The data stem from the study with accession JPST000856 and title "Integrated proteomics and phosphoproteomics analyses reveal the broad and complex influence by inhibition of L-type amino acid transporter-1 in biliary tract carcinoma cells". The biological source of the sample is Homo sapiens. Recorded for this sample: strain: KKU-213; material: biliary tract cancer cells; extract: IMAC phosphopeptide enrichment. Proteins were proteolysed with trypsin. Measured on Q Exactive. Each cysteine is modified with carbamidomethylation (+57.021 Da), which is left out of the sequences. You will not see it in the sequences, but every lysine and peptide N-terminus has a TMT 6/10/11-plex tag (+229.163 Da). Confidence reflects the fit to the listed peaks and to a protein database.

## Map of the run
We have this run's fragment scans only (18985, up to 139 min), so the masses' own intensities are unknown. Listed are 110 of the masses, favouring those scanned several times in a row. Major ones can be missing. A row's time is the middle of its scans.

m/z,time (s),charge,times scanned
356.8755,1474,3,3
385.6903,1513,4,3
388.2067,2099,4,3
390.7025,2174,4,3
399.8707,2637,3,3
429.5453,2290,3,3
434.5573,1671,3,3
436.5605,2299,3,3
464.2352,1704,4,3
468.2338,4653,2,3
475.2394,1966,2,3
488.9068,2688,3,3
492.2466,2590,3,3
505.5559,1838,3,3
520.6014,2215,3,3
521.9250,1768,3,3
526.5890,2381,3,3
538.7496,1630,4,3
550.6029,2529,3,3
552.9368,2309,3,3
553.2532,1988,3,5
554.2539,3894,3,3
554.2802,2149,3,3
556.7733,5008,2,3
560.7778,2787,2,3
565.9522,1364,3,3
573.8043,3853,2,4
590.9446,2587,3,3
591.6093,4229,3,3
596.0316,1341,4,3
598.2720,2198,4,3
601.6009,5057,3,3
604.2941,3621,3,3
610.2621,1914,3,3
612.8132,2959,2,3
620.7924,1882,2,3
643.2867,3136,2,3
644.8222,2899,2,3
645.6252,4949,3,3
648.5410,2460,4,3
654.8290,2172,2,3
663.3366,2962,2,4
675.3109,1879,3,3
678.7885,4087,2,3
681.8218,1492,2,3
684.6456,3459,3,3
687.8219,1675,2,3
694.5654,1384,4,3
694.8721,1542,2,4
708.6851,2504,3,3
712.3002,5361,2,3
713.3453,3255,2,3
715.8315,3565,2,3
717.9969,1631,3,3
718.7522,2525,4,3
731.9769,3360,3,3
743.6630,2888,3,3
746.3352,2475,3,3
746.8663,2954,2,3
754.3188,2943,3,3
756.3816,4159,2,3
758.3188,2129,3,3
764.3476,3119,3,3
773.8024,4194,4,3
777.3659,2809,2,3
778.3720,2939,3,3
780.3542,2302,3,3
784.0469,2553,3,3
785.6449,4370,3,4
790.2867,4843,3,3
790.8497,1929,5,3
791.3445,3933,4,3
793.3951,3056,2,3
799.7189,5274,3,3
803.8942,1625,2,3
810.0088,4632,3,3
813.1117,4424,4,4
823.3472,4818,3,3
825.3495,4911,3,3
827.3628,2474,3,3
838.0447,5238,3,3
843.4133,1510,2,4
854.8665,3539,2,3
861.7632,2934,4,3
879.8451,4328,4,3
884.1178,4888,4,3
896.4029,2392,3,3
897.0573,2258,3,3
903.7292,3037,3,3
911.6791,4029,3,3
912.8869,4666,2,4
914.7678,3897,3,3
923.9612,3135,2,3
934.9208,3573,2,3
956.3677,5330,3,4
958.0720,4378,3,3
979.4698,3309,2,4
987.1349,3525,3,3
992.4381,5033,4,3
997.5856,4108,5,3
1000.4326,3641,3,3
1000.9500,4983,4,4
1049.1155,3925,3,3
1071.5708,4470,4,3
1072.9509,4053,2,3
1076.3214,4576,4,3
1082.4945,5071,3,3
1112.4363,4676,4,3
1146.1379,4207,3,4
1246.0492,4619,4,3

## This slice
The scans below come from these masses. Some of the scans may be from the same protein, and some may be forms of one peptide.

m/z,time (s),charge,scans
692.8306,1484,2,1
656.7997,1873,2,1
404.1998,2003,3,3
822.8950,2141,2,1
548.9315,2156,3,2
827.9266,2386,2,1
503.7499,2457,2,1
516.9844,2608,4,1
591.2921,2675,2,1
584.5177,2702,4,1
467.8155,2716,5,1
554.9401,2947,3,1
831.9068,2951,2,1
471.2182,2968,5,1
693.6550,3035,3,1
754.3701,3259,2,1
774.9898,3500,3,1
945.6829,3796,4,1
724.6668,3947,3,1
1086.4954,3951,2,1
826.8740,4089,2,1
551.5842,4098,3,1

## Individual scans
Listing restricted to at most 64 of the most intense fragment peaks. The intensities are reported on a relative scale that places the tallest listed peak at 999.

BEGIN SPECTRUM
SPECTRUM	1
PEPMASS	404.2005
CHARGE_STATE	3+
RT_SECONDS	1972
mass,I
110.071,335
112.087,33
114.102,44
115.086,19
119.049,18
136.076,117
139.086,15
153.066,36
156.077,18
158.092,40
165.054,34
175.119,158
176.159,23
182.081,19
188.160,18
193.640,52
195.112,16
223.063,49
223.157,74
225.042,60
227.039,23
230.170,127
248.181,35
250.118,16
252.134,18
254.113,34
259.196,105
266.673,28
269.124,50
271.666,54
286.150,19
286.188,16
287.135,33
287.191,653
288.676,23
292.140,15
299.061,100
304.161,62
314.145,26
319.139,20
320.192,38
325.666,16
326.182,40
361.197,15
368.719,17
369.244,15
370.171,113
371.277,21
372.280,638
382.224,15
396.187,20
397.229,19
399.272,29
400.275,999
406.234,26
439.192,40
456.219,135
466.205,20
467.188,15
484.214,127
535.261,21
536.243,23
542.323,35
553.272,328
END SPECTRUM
Fragment annotation: y1 (175.12), b1^2 (193.64), b2 (553.27), b3^2 (325.67), y1-NH3 (158.09), b2-H2O (535.26), b2-NH3 (536.24), R-NH3 immonium (112.09), tag ion (230.17)
Candidates:
1) RS[Phospho]PDRDR - 85%
Source protein: SR-related and CTD-associated factor 4 (SCAF4, O95104)

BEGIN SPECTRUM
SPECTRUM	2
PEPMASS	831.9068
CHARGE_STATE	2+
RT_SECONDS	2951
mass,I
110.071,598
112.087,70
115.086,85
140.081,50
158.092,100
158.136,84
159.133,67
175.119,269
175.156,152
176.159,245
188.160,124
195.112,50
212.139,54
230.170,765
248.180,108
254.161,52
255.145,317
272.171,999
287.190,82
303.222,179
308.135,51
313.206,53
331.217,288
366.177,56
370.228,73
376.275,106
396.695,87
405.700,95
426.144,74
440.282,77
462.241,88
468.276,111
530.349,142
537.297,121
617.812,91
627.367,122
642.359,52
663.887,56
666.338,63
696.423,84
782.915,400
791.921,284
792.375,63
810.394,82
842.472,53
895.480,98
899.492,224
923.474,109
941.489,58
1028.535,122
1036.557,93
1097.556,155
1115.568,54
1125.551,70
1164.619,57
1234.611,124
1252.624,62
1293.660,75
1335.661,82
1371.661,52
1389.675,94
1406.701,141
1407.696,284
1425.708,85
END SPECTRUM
Fragment annotation: y1 (175.12), y2 (272.17), y5 (642.36), y7 (842.47), y8 (899.49), y9 (1028.54), b1 (331.22), b2 (468.28), y1-NH3 (158.09), y2-H2O (254.16), y2-NH3 (255.15), y10-H3PO4 (1097.56), y11-H3PO4 (1234.61), y11-H3PO4^2 (617.81), b3-H3PO4 (537.30), b4-H3PO4 (666.34), b6-H3PO4 (810.39), b6-H3PO4^2 (405.70), b7-H3PO4 (923.47), b7-H3PO4^2 (462.24), b8-H3PO4 (1036.56), b9-H3PO4 (1164.62), b10-H3PO4 (1293.66), a1 (303.22), a2 (440.28), prec-H3PO4^2 (782.92), H immonium (110.07), R-NH3 immonium (112.09), tag ion (230.17)
Candidates:
1) THS[Phospho]EGSLLQEPR - 99%
Source protein: Regulator of G-protein signaling 3 (RGS3, P49796)

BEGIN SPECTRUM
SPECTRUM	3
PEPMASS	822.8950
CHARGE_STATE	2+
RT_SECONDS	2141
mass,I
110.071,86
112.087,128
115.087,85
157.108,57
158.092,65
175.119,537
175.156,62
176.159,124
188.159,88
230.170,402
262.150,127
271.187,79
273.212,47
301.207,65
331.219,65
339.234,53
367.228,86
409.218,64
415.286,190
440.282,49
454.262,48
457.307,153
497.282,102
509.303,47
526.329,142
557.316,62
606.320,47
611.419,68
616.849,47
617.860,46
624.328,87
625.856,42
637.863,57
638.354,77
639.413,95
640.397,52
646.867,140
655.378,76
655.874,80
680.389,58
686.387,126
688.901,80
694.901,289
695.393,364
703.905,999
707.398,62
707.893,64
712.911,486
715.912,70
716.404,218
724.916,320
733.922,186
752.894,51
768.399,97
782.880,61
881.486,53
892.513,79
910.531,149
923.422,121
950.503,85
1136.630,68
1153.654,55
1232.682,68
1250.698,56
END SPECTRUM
Fragment annotation: y1 (175.12), y2 (331.22), y4 (557.32), b1 (301.21), b2 (457.31), y1-H2O (157.11), y1-NH3 (158.09), b2-NH3 (440.28), b3-H2O (526.33), b4-H2O (639.41), b4-NH3 (640.40), a1 (273.21), R-NH3 immonium (112.09), tag ion (230.17)
Candidates:
1) ARSLPS[Phospho]S[Phospho]PERR - 75%
2) ARS[Phospho]LPSS[Phospho]PERR - 15%
3) ARS[Phospho]LPS[Phospho]SPERR - 10%
These differ only in where the modification sits.
Source protein: Protein phosphatase 1 regulatory subunit 3D (PPP1R3D, O95685)

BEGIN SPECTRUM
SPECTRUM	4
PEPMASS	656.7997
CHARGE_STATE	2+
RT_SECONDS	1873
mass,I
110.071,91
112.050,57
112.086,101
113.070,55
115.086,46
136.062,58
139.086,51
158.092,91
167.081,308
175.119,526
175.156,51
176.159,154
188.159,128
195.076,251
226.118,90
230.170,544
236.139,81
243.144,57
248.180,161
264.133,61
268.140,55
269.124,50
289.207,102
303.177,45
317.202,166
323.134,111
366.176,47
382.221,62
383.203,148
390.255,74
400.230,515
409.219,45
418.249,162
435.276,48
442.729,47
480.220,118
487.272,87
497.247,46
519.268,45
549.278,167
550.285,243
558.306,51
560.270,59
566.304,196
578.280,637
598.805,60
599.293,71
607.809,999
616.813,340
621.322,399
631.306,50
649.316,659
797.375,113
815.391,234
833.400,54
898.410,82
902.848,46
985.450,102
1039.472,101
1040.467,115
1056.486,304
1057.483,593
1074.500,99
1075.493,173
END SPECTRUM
Fragment annotation: y1 (175.12), y2 (303.18), y3 (400.23), b1 (317.20), b2 (418.25), b3 (578.28), b4 (649.32), y1-NH3 (158.09), y3-H2O (382.22), y3-NH3 (383.20), y5-H3PO4 (566.30), y7-H3PO4 (797.38), y8-H3PO4 (898.41), b3-H2O (560.27), b4-H2O (631.31), b6-H3PO4 (815.39), a1 (289.21), a2 (390.26), a3 (550.29), a4 (621.32), prec-H3PO4^2 (607.81), int. PQ (226.12), R-NH3 immonium (112.09), tag ion (230.17)
Candidates:
1) STCAPS[Phospho]PQR - 99%
Source protein: Transforming acidic coiled-coil-containing protein 2 (TACC2, O95359)

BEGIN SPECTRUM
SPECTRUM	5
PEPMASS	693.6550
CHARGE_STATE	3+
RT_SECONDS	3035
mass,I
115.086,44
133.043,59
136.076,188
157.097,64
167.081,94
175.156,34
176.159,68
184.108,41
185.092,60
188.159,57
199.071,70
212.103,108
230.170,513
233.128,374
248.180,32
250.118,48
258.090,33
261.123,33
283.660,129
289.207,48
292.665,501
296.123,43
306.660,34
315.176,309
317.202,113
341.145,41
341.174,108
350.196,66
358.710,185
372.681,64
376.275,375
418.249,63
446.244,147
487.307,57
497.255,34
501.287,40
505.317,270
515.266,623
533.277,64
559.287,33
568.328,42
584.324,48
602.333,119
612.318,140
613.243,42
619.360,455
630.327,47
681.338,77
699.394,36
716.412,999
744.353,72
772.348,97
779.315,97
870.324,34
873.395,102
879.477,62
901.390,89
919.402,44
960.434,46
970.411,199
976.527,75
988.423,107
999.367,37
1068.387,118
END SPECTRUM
Fragment annotation: none made
Candidates: unassigned

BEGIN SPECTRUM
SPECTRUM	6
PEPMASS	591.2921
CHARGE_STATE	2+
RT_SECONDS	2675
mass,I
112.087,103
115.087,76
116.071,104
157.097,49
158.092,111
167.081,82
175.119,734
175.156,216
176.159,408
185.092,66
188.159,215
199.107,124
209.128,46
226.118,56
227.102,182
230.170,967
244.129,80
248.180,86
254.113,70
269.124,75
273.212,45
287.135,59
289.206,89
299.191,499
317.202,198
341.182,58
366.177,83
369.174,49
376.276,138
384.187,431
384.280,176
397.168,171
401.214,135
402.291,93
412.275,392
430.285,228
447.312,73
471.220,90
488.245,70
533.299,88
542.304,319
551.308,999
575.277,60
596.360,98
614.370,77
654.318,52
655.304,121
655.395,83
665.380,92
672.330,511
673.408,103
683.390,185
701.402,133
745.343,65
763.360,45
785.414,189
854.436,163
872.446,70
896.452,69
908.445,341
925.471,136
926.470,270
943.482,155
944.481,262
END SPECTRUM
Fragment annotation: y1 (175.12), y3 (401.21), y4 (488.25), y5 (575.28), y6 (672.33), y7 (785.41), b1 (397.17), y1-NH3 (158.09), y2-NH3 (287.14), y3-NH3 (384.19), y4-NH3 (471.22), y6-H2O (654.32), y6-NH3 (655.30), b2-H3PO4 (412.28), b4-H3PO4 (596.36), b5-H3PO4 (683.39), b5-H2O (763.36), a1 (369.17), prec-H3PO4^2 (542.30), R-NH3 immonium (112.09), tag ion (230.17)
Candidates:
1) S[Phospho]LPSSPER - 99%
Source protein: Protein phosphatase 1 regulatory subunit 3D (PPP1R3D, O95685)

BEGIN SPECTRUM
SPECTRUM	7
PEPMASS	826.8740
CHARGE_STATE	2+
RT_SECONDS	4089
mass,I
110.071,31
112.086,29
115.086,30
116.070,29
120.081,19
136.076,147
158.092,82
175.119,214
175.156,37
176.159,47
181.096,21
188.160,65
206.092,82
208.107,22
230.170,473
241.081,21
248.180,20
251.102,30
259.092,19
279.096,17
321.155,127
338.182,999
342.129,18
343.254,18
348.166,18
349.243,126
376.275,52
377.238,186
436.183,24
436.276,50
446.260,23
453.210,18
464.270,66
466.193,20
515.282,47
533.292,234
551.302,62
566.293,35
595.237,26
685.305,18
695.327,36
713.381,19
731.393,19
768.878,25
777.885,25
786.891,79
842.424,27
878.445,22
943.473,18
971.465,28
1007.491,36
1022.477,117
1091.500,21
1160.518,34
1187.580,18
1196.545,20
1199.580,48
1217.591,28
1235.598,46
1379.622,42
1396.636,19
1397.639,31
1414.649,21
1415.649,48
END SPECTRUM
Fragment annotation: y1 (175.12), y2 (338.18), y3 (453.21), y4 (566.29), y8 (1022.48), y9^2 (595.24), b1 (377.24), b2 (464.27), y1-NH3 (158.09), y2-NH3 (321.16), y3-NH3 (436.18), y9-H3PO4 (1091.50), b2-H2O (446.26), b3-H3PO4 (533.29), b5-H3PO4 (731.39), b9-H3PO4 (1217.59), a1 (349.24), a2 (436.28), prec-H3PO4^2 (777.89), int. EE-H2O (241.08), int. DY-CO (251.10), int. EE (259.09), int. DY (279.10), int. PTEELD (685.31), R-NH3 immonium (112.09), F immonium (120.08), Y immonium (136.08), tag ion (230.17)
Candidates:
1) FSS[Phospho]PTEELDYR - 90%
2) FSSPT[Phospho]EELDYR - 5%
These differ only in where the modification sits.
Source protein: Transforming acidic coiled-coil-containing protein 2 (TACC2, O95359)

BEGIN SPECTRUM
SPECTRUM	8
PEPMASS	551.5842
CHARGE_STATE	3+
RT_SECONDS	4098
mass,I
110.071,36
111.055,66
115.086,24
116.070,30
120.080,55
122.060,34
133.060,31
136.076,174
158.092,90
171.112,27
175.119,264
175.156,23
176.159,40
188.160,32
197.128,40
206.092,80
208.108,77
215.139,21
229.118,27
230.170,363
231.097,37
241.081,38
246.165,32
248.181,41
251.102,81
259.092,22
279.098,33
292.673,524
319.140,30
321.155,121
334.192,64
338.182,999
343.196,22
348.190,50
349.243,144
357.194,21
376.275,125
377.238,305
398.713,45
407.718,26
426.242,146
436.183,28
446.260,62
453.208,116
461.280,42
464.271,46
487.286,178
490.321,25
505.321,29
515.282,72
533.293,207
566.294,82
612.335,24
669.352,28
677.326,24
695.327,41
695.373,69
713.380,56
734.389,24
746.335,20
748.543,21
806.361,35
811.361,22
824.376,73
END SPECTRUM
Same neutral mass as scan 7, in a different charge state and at about the same time. The peaks in common include that scan's b1, b2, y1, y2, y3 and y4.
Fragment annotation: y1 (175.12), y2 (338.18), y3 (453.21), y4 (566.29), y5 (695.33), y6 (824.38), b1 (377.24), b2 (464.27), y1-NH3 (158.09), y2-NH3 (321.16), y3-NH3 (436.18), y5-H2O (677.33), y6-H2O (806.36), b2-H2O (446.26), b3-H3PO4 (533.29), b5-H2O (811.36), a1 (349.24), int. LD (229.12), int. TE (231.10), int. EE-H2O (241.08), int. DY-CO (251.10), int. EE (259.09), int. DY (279.10), F immonium (120.08), Y immonium (136.08), tag ion (230.17)
Candidates:
1) FSS[Phospho]PTEELDYR - 95%
Source protein: Transforming acidic coiled-coil-containing protein 2 (TACC2, O95359)

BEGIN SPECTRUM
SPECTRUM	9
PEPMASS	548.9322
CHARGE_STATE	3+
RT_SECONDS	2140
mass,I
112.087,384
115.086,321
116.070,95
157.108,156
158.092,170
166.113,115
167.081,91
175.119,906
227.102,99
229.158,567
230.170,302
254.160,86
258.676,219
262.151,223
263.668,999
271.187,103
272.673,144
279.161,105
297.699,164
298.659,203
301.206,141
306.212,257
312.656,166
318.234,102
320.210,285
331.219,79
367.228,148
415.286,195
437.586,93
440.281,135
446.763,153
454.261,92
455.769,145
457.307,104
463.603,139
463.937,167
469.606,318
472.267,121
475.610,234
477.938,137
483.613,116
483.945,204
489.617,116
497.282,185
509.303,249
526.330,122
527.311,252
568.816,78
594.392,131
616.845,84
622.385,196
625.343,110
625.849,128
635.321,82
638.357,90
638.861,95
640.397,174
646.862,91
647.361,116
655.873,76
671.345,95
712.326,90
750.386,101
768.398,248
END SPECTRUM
Fragment annotation: y1 (175.12), y2 (331.22), y2^2 (166.11), y4^2 (279.16), b1 (301.21), b2 (457.31), b2^2 (229.16), b3^2 (312.66), y1-H2O (157.11), y1-NH3 (158.09), b2-NH3 (440.28), b3-H3PO4 (526.33), b3-H3PO4^2 (263.67), b4-H3PO4^2 (320.21), R-NH3 immonium (112.09), tag ion (230.17)
Candidates:
1) ARS[Phospho]LPSS[Phospho]PERR - 45%
2) ARSLPS[Phospho]S[Phospho]PERR - 30%
3) ARS[Phospho]LPS[Phospho]SPERR - 25%
These differ only in where the modification sits.
Source protein: Protein phosphatase 1 regulatory subunit 3D (PPP1R3D, O95685)

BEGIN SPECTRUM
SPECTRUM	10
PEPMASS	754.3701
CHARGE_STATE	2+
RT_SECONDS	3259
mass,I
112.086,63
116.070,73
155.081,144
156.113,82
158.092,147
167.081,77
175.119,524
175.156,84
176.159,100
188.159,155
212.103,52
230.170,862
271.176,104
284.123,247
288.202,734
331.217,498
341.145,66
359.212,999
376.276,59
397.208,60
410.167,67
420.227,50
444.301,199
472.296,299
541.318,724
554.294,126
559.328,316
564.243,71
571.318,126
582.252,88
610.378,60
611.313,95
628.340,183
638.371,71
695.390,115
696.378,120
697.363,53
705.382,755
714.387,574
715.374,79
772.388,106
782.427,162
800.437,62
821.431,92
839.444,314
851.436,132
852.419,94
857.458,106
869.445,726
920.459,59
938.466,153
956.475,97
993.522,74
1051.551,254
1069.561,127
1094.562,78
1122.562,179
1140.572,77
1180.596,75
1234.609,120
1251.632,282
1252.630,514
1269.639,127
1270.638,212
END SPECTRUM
Fragment annotation: y1 (175.12), y2 (288.20), y5 (571.32), y6 (628.34), y7 (715.37), y8 (772.39), y9 (869.45), b1 (359.21), b2 (472.30), y1-NH3 (158.09), y2-NH3 (271.18), y5-NH3 (554.29), y6-NH3 (611.31), y7-H2O (697.36), y9-H2O (851.44), y9-NH3 (852.42), y10-H3PO4 (938.47), y11-H3PO4 (1051.55), b3-H3PO4 (541.32), b4-H3PO4 (638.37), b5-H3PO4 (695.39), b6-H3PO4 (782.43), b7-H3PO4 (839.44), b9-H3PO4 (993.52), b10-H3PO4 (1122.56), a1 (331.22), a2 (444.30), prec-H3PO4^2 (705.38), int. PG (155.08), int. GPG (212.10), int. PGE (284.12), int. GPGE (341.15), int. PGEI (397.21), R-NH3 immonium (112.09), tag ion (230.17)
Candidates:
1) EIS[Phospho]PGSGPGEIR - 99%
Source protein: Band 4.1-like protein 2 (EPB41L2, O43491)

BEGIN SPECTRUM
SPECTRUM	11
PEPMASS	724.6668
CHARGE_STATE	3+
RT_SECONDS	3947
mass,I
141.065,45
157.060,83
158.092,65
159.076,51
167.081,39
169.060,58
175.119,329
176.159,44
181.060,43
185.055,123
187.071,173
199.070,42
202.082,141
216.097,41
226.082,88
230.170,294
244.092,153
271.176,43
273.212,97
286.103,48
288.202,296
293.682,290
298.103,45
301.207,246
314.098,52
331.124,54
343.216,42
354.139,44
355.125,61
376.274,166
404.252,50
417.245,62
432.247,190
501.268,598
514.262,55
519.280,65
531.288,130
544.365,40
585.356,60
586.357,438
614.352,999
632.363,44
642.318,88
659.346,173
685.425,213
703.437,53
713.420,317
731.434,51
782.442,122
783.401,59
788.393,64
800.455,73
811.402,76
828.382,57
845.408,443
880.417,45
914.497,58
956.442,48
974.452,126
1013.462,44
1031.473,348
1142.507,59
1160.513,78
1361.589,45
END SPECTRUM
Fragment annotation: y1 (175.12), y2 (288.20), y3 (417.25), y4 (531.29), y5 (659.35), y6 (788.39), y7 (845.41), y8 (974.45), y9 (1031.47), y10 (1160.51), y12 (1361.59), b1 (301.21), b2 (432.25), b5 (811.40), y1-NH3 (158.09), y2-NH3 (271.18), y4-NH3 (514.26), y5-NH3 (642.32), y7-NH3 (828.38), y8-H2O (956.44), y9-H2O (1013.46), y10-H2O (1142.51), b3-H3PO4 (501.27), b4-H3PO4 (614.35), b5-H3PO4 (713.42), b6-H3PO4 (800.46), b6-H2O (880.42), b7-H3PO4 (914.50), a1 (273.21), a2 (404.25), a5 (783.40), int. EG-CO (159.08), int. EG-H2O (169.06), int. EG (187.07), int. SN (202.08), int. NE-CO (216.10), int. NE-H2O (226.08), int. NE (244.09), int. SNE (331.12), tag ion (230.17)
Candidates:
1) AMS[Phospho]LVSNEGEGEQNEIR - 95%
Source protein: Inositol 1,4,5-trisphosphate-gated calcium channel ITPR3 (ITPR3, Q14573)

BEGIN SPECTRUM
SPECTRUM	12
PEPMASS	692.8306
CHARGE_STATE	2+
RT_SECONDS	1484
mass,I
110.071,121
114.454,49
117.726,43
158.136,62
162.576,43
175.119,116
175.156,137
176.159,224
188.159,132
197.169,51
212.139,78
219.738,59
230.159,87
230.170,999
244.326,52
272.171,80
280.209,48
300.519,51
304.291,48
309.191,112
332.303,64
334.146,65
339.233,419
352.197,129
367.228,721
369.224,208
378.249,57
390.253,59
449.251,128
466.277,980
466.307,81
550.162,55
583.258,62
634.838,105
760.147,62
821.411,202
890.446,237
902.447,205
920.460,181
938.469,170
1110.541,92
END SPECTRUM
Fragment annotation: y1 (175.12), y2 (272.17), y3 (369.22), y4 (466.28), b1 (367.23), y3-NH3 (352.20), y4-NH3 (449.25), y10-H3PO4 (920.46), b7-H3PO4 (821.41), a1 (339.23), H immonium (110.07), tag ion (230.17)
Candidates:
1) HPSGGSS[Phospho]PPPR - 65%
2) HPS[Phospho]GGSSPPPR - 30%
These differ only in where the modification sits.
Source protein: Pleckstrin homology domain-containing family A member 7 (PLEKHA7, Q6IQ23)

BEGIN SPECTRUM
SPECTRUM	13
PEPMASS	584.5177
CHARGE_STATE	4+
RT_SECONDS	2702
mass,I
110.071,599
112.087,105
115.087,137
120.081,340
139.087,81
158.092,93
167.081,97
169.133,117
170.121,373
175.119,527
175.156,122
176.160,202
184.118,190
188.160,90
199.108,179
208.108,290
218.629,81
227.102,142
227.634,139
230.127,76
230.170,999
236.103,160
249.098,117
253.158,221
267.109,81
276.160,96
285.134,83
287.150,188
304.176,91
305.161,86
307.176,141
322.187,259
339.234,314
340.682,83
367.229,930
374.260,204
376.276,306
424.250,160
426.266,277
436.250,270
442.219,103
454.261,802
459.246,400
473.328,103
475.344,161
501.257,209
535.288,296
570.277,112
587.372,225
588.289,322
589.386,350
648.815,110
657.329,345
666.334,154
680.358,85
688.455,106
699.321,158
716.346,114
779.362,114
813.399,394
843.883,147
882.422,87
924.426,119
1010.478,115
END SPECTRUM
Fragment annotation: y1 (175.12), y2 (322.19), y3 (459.25), y3^2 (230.13), y4 (588.29), y5 (716.35), y6 (813.40), b1 (367.23), b1^2 (184.12), b2 (454.26), b2^2 (227.63), b3^2 (276.16), b4 (680.36), b4^2 (340.68), b6 (924.43), y1-NH3 (158.09), y2-H2O (304.18), y2-NH3 (305.16), y3-NH3 (442.22), y4-H2O (570.28), y5-NH3 (699.32), y7-H3PO4 (882.42), y8-H3PO4 (1010.48), y10-H3PO4^2 (657.33), y12-H3PO4^2 (779.36), y13-H3PO4^2 (843.88), b2-H2O (436.25), b2-H2O^2 (218.63), a1 (339.23), a2 (426.27), int. PE-CO (199.11), int. PE (227.10), int. EH-H2O (249.10), int. EH (267.11), int. HF (285.13), H immonium (110.07), R-NH3 immonium (112.09), F immonium (120.08), tag ion (230.17)
Candidates:
1) HSPEEDFRQS[Phospho]PQEHFR - 99%
Source protein: RNA-binding protein 12B (RBM12B, Q8IXT5)

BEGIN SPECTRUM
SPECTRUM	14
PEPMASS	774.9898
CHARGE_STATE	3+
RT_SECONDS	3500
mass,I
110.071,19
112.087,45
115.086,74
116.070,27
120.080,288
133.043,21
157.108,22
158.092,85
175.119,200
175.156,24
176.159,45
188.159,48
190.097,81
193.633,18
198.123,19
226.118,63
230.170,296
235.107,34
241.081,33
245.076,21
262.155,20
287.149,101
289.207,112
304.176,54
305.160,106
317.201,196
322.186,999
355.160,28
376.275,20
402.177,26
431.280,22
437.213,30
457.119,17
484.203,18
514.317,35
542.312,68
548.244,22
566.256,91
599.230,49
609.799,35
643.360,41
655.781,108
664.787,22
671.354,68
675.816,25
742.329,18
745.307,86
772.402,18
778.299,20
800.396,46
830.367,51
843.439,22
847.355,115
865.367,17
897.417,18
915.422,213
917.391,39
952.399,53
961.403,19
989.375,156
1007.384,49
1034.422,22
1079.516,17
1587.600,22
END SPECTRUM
Fragment annotation: y1 (175.12), y2 (322.19), y3 (437.21), y4 (566.26), b1 (317.20), b3 (542.31), b4 (671.35), b5 (800.40), b6 (915.42), b8^2 (609.80), y1-H2O (157.11), y1-NH3 (158.09), y2-H2O (304.18), y2-NH3 (305.16), y4-H2O (548.24), y7-H3PO4 (847.36), y8-H3PO4 (1007.38), y10-H3PO4^2 (655.78), b6-H2O (897.42), b12-H3PO4^2 (830.37), b14-H3PO4^2 (952.40), a1 (289.21), a3 (514.32), a4 (643.36), a5 (772.40), prec-H3PO4^3 (742.33), int. PQ-CO (198.12), int. PQ (226.12), int. ED (245.08), int. PQE (355.16), int. PQEE (484.20), int. PQEED (599.23), R-NH3 immonium (112.09), F immonium (120.08), C(cam) immonium (133.04), tag ion (230.17)
Candidates:
1) SPQEEDFRCPS[Phospho]DEDFR - 99%
Source protein: RNA-binding protein 12B (RBM12B, Q8IXT5)

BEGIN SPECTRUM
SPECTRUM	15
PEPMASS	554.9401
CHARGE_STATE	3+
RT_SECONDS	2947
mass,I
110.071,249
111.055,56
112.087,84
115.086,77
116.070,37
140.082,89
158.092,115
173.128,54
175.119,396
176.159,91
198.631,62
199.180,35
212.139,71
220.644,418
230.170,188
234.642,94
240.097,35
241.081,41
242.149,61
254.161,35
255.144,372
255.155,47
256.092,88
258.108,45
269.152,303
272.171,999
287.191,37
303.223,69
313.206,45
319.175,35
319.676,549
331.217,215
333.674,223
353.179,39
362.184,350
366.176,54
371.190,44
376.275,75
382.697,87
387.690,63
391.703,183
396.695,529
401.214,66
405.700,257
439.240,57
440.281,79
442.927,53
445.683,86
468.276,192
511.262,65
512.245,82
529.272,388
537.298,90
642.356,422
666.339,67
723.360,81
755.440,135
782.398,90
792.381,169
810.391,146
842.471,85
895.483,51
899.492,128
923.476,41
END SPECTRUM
The same neutral mass as scan 2, at another charge and at about the same time. Recurring here: that scan's b1, b2, y1, y2, y5, y7 and y8.
Fragment annotation: y1 (175.12), y2 (272.17), y3 (401.21), y4 (529.27), y5 (642.36), y6 (755.44), y7 (842.47), y8 (899.49), b1 (331.22), b2 (468.28), b2^2 (234.64), y1-NH3 (158.09), y2-H2O (254.16), y2-NH3 (255.14), y4-H2O (511.26), y4-NH3 (512.25), b3-H3PO4 (537.30), b3-H3PO4^2 (269.15), b4-H3PO4 (666.34), b4-H3PO4^2 (333.67), b5-H3PO4 (723.36), b5-H3PO4^2 (362.18), b6-H3PO4 (810.39), b6-H3PO4^2 (405.70), b6-H2O^2 (445.68), b7-H3PO4 (923.48), a1 (303.22), a2 (440.28), int. QE-H2O (240.10), int. LQ (242.15), int. QE (258.11), int. LQE-H2O (353.18), int. LQE (371.19), H immonium (110.07), R-NH3 immonium (112.09), tag ion (230.17)
Candidates:
1) THS[Phospho]EGSLLQEPR - 99%
Source protein: Regulator of G-protein signaling 3 (RGS3, P49796)

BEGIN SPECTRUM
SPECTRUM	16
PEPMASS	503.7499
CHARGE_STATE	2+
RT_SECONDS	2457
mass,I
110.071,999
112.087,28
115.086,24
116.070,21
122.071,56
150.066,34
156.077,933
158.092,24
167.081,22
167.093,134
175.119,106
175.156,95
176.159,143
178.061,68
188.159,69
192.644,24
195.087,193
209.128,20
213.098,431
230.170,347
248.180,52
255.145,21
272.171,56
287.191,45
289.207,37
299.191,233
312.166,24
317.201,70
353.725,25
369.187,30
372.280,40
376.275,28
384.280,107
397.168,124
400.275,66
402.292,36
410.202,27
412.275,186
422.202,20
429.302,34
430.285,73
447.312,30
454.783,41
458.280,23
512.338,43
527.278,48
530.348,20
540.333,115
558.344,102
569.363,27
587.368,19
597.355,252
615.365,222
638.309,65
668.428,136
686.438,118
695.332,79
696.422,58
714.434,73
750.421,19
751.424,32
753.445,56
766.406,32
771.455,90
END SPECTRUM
Fragment annotation: y1 (156.08), y2 (213.10), y3 (312.17), y4 (369.19), b1 (397.17), b3 (638.31), b4 (695.33), y2-H2O (195.09), b2-H3PO4 (412.28), b3-H3PO4 (540.33), b4-H3PO4 (597.36), b5-H3PO4 (696.42), b6-H3PO4 (753.45), H immonium (110.07), tag ion (230.17)
Candidates:
1) S[Phospho]IQGVGH - 99%
Source protein: Inositol 1,4,5-trisphosphate-gated calcium channel ITPR3 (ITPR3, Q14573)

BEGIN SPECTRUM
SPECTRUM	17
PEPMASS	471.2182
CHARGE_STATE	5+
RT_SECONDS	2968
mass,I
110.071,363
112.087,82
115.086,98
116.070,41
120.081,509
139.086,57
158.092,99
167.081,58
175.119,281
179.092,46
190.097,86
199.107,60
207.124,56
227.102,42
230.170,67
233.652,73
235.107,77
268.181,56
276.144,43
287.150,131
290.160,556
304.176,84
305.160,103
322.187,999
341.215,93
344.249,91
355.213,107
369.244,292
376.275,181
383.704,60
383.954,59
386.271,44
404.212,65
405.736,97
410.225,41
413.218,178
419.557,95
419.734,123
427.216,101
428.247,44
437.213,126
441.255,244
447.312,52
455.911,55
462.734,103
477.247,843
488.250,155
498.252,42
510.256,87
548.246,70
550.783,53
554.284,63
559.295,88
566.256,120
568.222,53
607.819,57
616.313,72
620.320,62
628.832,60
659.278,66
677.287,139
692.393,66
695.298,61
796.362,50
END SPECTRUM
Fragment annotation: y1 (175.12), y2 (322.19), y3 (437.21), y4 (566.26), y5 (695.30), b1 (386.27), b4^2 (355.21), b5^2 (419.73), b6^2 (477.25), b7^2 (550.78), b8^2 (628.83), b8^3 (419.56), y1-NH3 (158.09), y2-H2O (304.18), y2-NH3 (305.16), y4-H2O (548.25), y5-H2O (677.29), b2-NH3^2 (233.65), b4-NH3 (692.39), b8-NH3^2 (620.32), int. PE-CO (199.11), int. PE (227.10), int. PPEED (568.22), H immonium (110.07), R-NH3 immonium (112.09), F immonium (120.08), tag ion (230.17)
Candidates:
1) RPPEEDFRHS[Phospho]PEEDFR - 99%
Source protein: RNA-binding protein 12B (RBM12B, Q8IXT5)

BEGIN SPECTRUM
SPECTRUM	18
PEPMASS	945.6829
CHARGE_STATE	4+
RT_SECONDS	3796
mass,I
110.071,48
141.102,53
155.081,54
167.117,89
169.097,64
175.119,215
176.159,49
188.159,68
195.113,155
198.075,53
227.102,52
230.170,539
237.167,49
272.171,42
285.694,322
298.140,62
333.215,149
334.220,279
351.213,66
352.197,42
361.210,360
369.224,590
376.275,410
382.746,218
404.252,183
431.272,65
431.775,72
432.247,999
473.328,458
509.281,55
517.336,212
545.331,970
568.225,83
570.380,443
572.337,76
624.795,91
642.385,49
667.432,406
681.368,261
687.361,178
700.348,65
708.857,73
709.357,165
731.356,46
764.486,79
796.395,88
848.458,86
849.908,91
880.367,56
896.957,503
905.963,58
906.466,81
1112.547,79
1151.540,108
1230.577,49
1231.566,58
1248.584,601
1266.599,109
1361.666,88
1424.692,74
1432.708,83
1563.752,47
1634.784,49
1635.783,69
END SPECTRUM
Fragment annotation: none made
Candidates: unknown

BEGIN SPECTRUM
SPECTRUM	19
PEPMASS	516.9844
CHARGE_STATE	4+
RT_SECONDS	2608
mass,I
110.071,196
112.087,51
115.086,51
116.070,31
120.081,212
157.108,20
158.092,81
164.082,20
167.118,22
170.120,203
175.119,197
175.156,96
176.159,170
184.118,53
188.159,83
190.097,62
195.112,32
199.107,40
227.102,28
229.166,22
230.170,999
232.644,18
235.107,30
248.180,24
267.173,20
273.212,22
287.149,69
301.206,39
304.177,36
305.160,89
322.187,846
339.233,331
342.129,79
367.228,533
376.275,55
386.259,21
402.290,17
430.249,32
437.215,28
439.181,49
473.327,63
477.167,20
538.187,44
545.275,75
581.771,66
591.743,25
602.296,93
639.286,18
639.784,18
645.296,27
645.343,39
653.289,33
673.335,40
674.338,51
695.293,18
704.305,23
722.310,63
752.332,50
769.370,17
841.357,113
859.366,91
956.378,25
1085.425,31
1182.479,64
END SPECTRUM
Fragment annotation: y1 (175.12), y2 (322.19), y3 (437.22), y5 (653.29), b1 (367.23), b1^2 (184.12), b2^2 (232.64), y1-H2O (157.11), y1-NH3 (158.09), y2-H2O (304.18), y2-NH3 (305.16), y6-H3PO4 (722.31), y7-H3PO4 (859.37), y9-H3PO4^2 (581.77), y10-H3PO4^2 (639.29), y12-H3PO4^2 (752.33), a1 (339.23), int. PP-CO (167.12), int. PP (195.11), int. PE-CO (199.11), int. PE (227.10), int. PED (342.13), int. PPED (439.18), int. PEDFR (645.30), H immonium (110.07), R-NH3 immonium (112.09), F immonium (120.08), tag ion (230.17), y10-H3PO4^2+i (639.78)
Candidates:
1) HPPEDFRHS[Phospho]SEDFR - 95%
Source protein: RNA-binding protein 12B (RBM12B, Q8IXT5)

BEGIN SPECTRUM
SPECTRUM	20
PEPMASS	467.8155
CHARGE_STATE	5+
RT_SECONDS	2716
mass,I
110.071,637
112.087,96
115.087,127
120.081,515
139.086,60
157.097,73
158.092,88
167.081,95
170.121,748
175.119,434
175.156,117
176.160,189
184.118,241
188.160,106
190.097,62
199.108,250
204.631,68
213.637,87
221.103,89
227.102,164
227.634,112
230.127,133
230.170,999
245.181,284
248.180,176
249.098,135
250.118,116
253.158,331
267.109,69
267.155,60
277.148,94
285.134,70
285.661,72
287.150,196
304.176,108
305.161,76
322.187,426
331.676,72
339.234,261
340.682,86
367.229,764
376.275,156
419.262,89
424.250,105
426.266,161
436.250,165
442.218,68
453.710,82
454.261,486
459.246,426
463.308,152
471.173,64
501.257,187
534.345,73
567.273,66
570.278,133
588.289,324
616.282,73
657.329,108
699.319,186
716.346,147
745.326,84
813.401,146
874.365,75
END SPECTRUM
The same neutral mass as scan 13, in a different charge state and at about the same time. The peaks in common include that scan's b4^2, y1, y2, y3, y3^2, y4, y5 and y6.
Fragment annotation: y1 (175.12), y2 (322.19), y3 (459.25), y3^2 (230.13), y4 (588.29), y5 (716.35), y6 (813.40), b1 (367.23), b1^2 (184.12), b2 (454.26), b2^2 (227.63), b4^2 (340.68), y1-NH3 (158.09), y2-H2O (304.18), y2-NH3 (305.16), y3-NH3 (442.22), y4-H2O (570.28), y5-NH3 (699.32), y10-H3PO4^2 (657.33), b2-H2O (436.25), b3-H2O^2 (267.16), b4-H2O^2 (331.68), b6-H2O^2 (453.71), a1 (339.23), a2 (426.27), int. PE-CO (199.11), int. PE (227.10), int. EH-H2O (249.10), int. EH (267.11), int. HF (285.13), int. PEED (471.17), H immonium (110.07), R-NH3 immonium (112.09), F immonium (120.08), tag ion (230.17)
Candidates:
1) HSPEEDFRQS[Phospho]PQEHFR - 80%
2) HS[Phospho]PEEDFRQSPQEHFR - 15%
These differ only in where the modification sits.
Source protein: RNA-binding protein 12B (RBM12B, Q8IXT5)

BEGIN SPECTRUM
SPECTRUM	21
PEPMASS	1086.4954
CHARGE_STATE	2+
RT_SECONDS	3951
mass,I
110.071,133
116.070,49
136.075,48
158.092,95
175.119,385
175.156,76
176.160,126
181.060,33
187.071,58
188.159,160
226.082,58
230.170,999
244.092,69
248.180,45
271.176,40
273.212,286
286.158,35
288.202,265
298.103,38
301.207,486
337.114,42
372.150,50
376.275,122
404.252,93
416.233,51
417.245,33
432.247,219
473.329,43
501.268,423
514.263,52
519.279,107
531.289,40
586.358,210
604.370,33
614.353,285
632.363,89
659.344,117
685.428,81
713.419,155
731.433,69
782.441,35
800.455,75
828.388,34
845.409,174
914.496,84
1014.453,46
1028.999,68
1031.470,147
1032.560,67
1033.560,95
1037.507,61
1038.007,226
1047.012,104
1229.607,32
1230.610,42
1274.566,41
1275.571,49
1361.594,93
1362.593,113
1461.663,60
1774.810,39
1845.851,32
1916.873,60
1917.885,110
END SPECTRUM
The same neutral mass as scan 11, in a different charge state and at about the same time. A modification may sit on another residue here, which would move the fragments between the two sites. Recurring here: that scan's b2, y1, y2, y3, y4, y5, y7 and y9.
Fragment annotation: y1 (175.12), y2 (288.20), y3 (417.25), y4 (531.29), y5 (659.34), y7 (845.41), y9 (1031.47), y11 (1274.57), b1 (301.21), b2 (432.25), b3 (519.28), b4 (632.36), b5 (731.43), y1-NH3 (158.09), y2-NH3 (271.18), y4-NH3 (514.26), y7-NH3 (828.39), y9-NH3 (1014.45), b3-H2O (501.27), b4-H2O (614.35), b5-H2O (713.42), b6-H3PO4 (800.46), b7-H3PO4 (914.50), b10-H3PO4 (1229.61), a1 (273.21), a2 (404.25), a4 (604.37), prec-H3PO4^2 (1037.51), int. EG (187.07), int. NE-H2O (226.08), int. NE (244.09), int. EQN (372.15), tag ion (230.17), b10-H3PO4+i (1230.61), y11+i (1275.57)
Candidates:
1) AMSLVS[Phospho]NEGEGEQNEIR - 80%
2) AMS[Phospho]LVSNEGEGEQNEIR - 15%
These differ only in where the modification sits.
Source protein: Inositol 1,4,5-trisphosphate-gated calcium channel ITPR3 (ITPR3, Q14573)

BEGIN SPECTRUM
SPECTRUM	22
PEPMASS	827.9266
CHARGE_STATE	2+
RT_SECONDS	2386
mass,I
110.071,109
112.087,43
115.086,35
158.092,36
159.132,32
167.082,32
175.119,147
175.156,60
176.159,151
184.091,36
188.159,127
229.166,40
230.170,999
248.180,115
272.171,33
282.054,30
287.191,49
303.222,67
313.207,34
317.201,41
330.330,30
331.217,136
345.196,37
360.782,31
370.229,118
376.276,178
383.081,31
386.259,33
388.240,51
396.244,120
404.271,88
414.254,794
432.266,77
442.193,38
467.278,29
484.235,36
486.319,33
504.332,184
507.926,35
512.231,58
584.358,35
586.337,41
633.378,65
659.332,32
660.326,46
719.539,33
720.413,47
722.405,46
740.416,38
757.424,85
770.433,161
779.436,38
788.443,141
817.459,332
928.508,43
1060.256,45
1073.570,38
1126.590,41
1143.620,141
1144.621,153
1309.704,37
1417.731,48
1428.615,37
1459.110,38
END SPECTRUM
Fragment annotation: y1 (376.28), y2 (504.33), y3 (633.38), y4 (720.41), y5 (817.46), y8 (1143.62), b1 (331.22), b2 (512.23), y8-NH3 (1126.59), b2-H3PO4 (414.25), b5-H3PO4 (740.42), a1 (303.22), a2 (484.24), int. QPSE (442.19), tag ion (230.17), y8+i (1144.62)
Candidates:
1) TT[Phospho]PTQPSEQK - 98%
Source protein: SR-related and CTD-associated factor 4 (SCAF4, O95104)

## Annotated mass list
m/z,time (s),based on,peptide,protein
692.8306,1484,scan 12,HPSGGSS[Phospho]PPPR (site uncertain),PLEKHA7
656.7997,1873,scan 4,STCAPS[Phospho]PQR,TACC2
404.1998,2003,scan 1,RS[Phospho]PDRDR,SCAF4
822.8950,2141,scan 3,ARSLPS[Phospho]S[Phospho]PERR (site uncertain),PPP1R3D
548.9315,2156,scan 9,ARS[Phospho]LPSS[Phospho]PERR (site uncertain),PPP1R3D
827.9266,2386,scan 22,TT[Phospho]PTQPSEQK,SCAF4
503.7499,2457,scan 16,S[Phospho]IQGVGH,ITPR3
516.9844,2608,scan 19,HPPEDFRHS[Phospho]SEDFR,RBM12B
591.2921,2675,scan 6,S[Phospho]LPSSPER,PPP1R3D
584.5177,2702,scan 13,HSPEEDFRQS[Phospho]PQEHFR,RBM12B
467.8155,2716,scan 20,HSPEEDFRQS[Phospho]PQEHFR (site uncertain),RBM12B
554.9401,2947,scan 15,THS[Phospho]EGSLLQEPR,RGS3
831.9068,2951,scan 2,THS[Phospho]EGSLLQEPR,RGS3
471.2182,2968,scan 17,RPPEEDFRHS[Phospho]PEEDFR,RBM12B
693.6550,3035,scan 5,unassigned,-
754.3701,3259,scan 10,EIS[Phospho]PGSGPGEIR,EPB41L2
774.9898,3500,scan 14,SPQEEDFRCPS[Phospho]DEDFR,RBM12B
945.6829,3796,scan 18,unassigned,-
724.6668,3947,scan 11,AMS[Phospho]LVSNEGEGEQNEIR,ITPR3
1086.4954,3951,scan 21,AMSLVS[Phospho]NEGEGEQNEIR (site uncertain),ITPR3
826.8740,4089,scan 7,FSS[Phospho]PTEELDYR (site uncertain),TACC2
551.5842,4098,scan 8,FSS[Phospho]PTEELDYR,TACC2

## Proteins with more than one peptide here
- Scans 1 and 22: 2 peptides of SR-related and CTD-associated factor 4 (SCAF4, O95104). These scans cover residues 236-245 and 1036-1042 of its 1147 residues.
- Scans 3, 6 and 9: 2 peptides of Protein phosphatase 1 regulatory subunit 3D (PPP1R3D, O95685). These scans cover residues 72-82 of its 299 residues.
- Scans 4, 7 and 8: 2 peptides of Transforming acidic coiled-coil-containing protein 2 (TACC2, O95359). These scans cover residues 1630-1638 and 2510-2520 of its 2948 residues.
- Scans 11, 16 and 21: 2 peptides of Inositol 1,4,5-trisphosphate-gated calcium channel ITPR3 (ITPR3, Q14573). These scans cover residues 916-922 and 2607-2623 of its 2671 residues.
- Scans 13, 14, 17, 19 and 20: 4 peptides of RNA-binding protein 12B (RBM12B, Q8IXT5). These scans cover residues 553-566, 701-724 and 829-844 of its 1001 residues.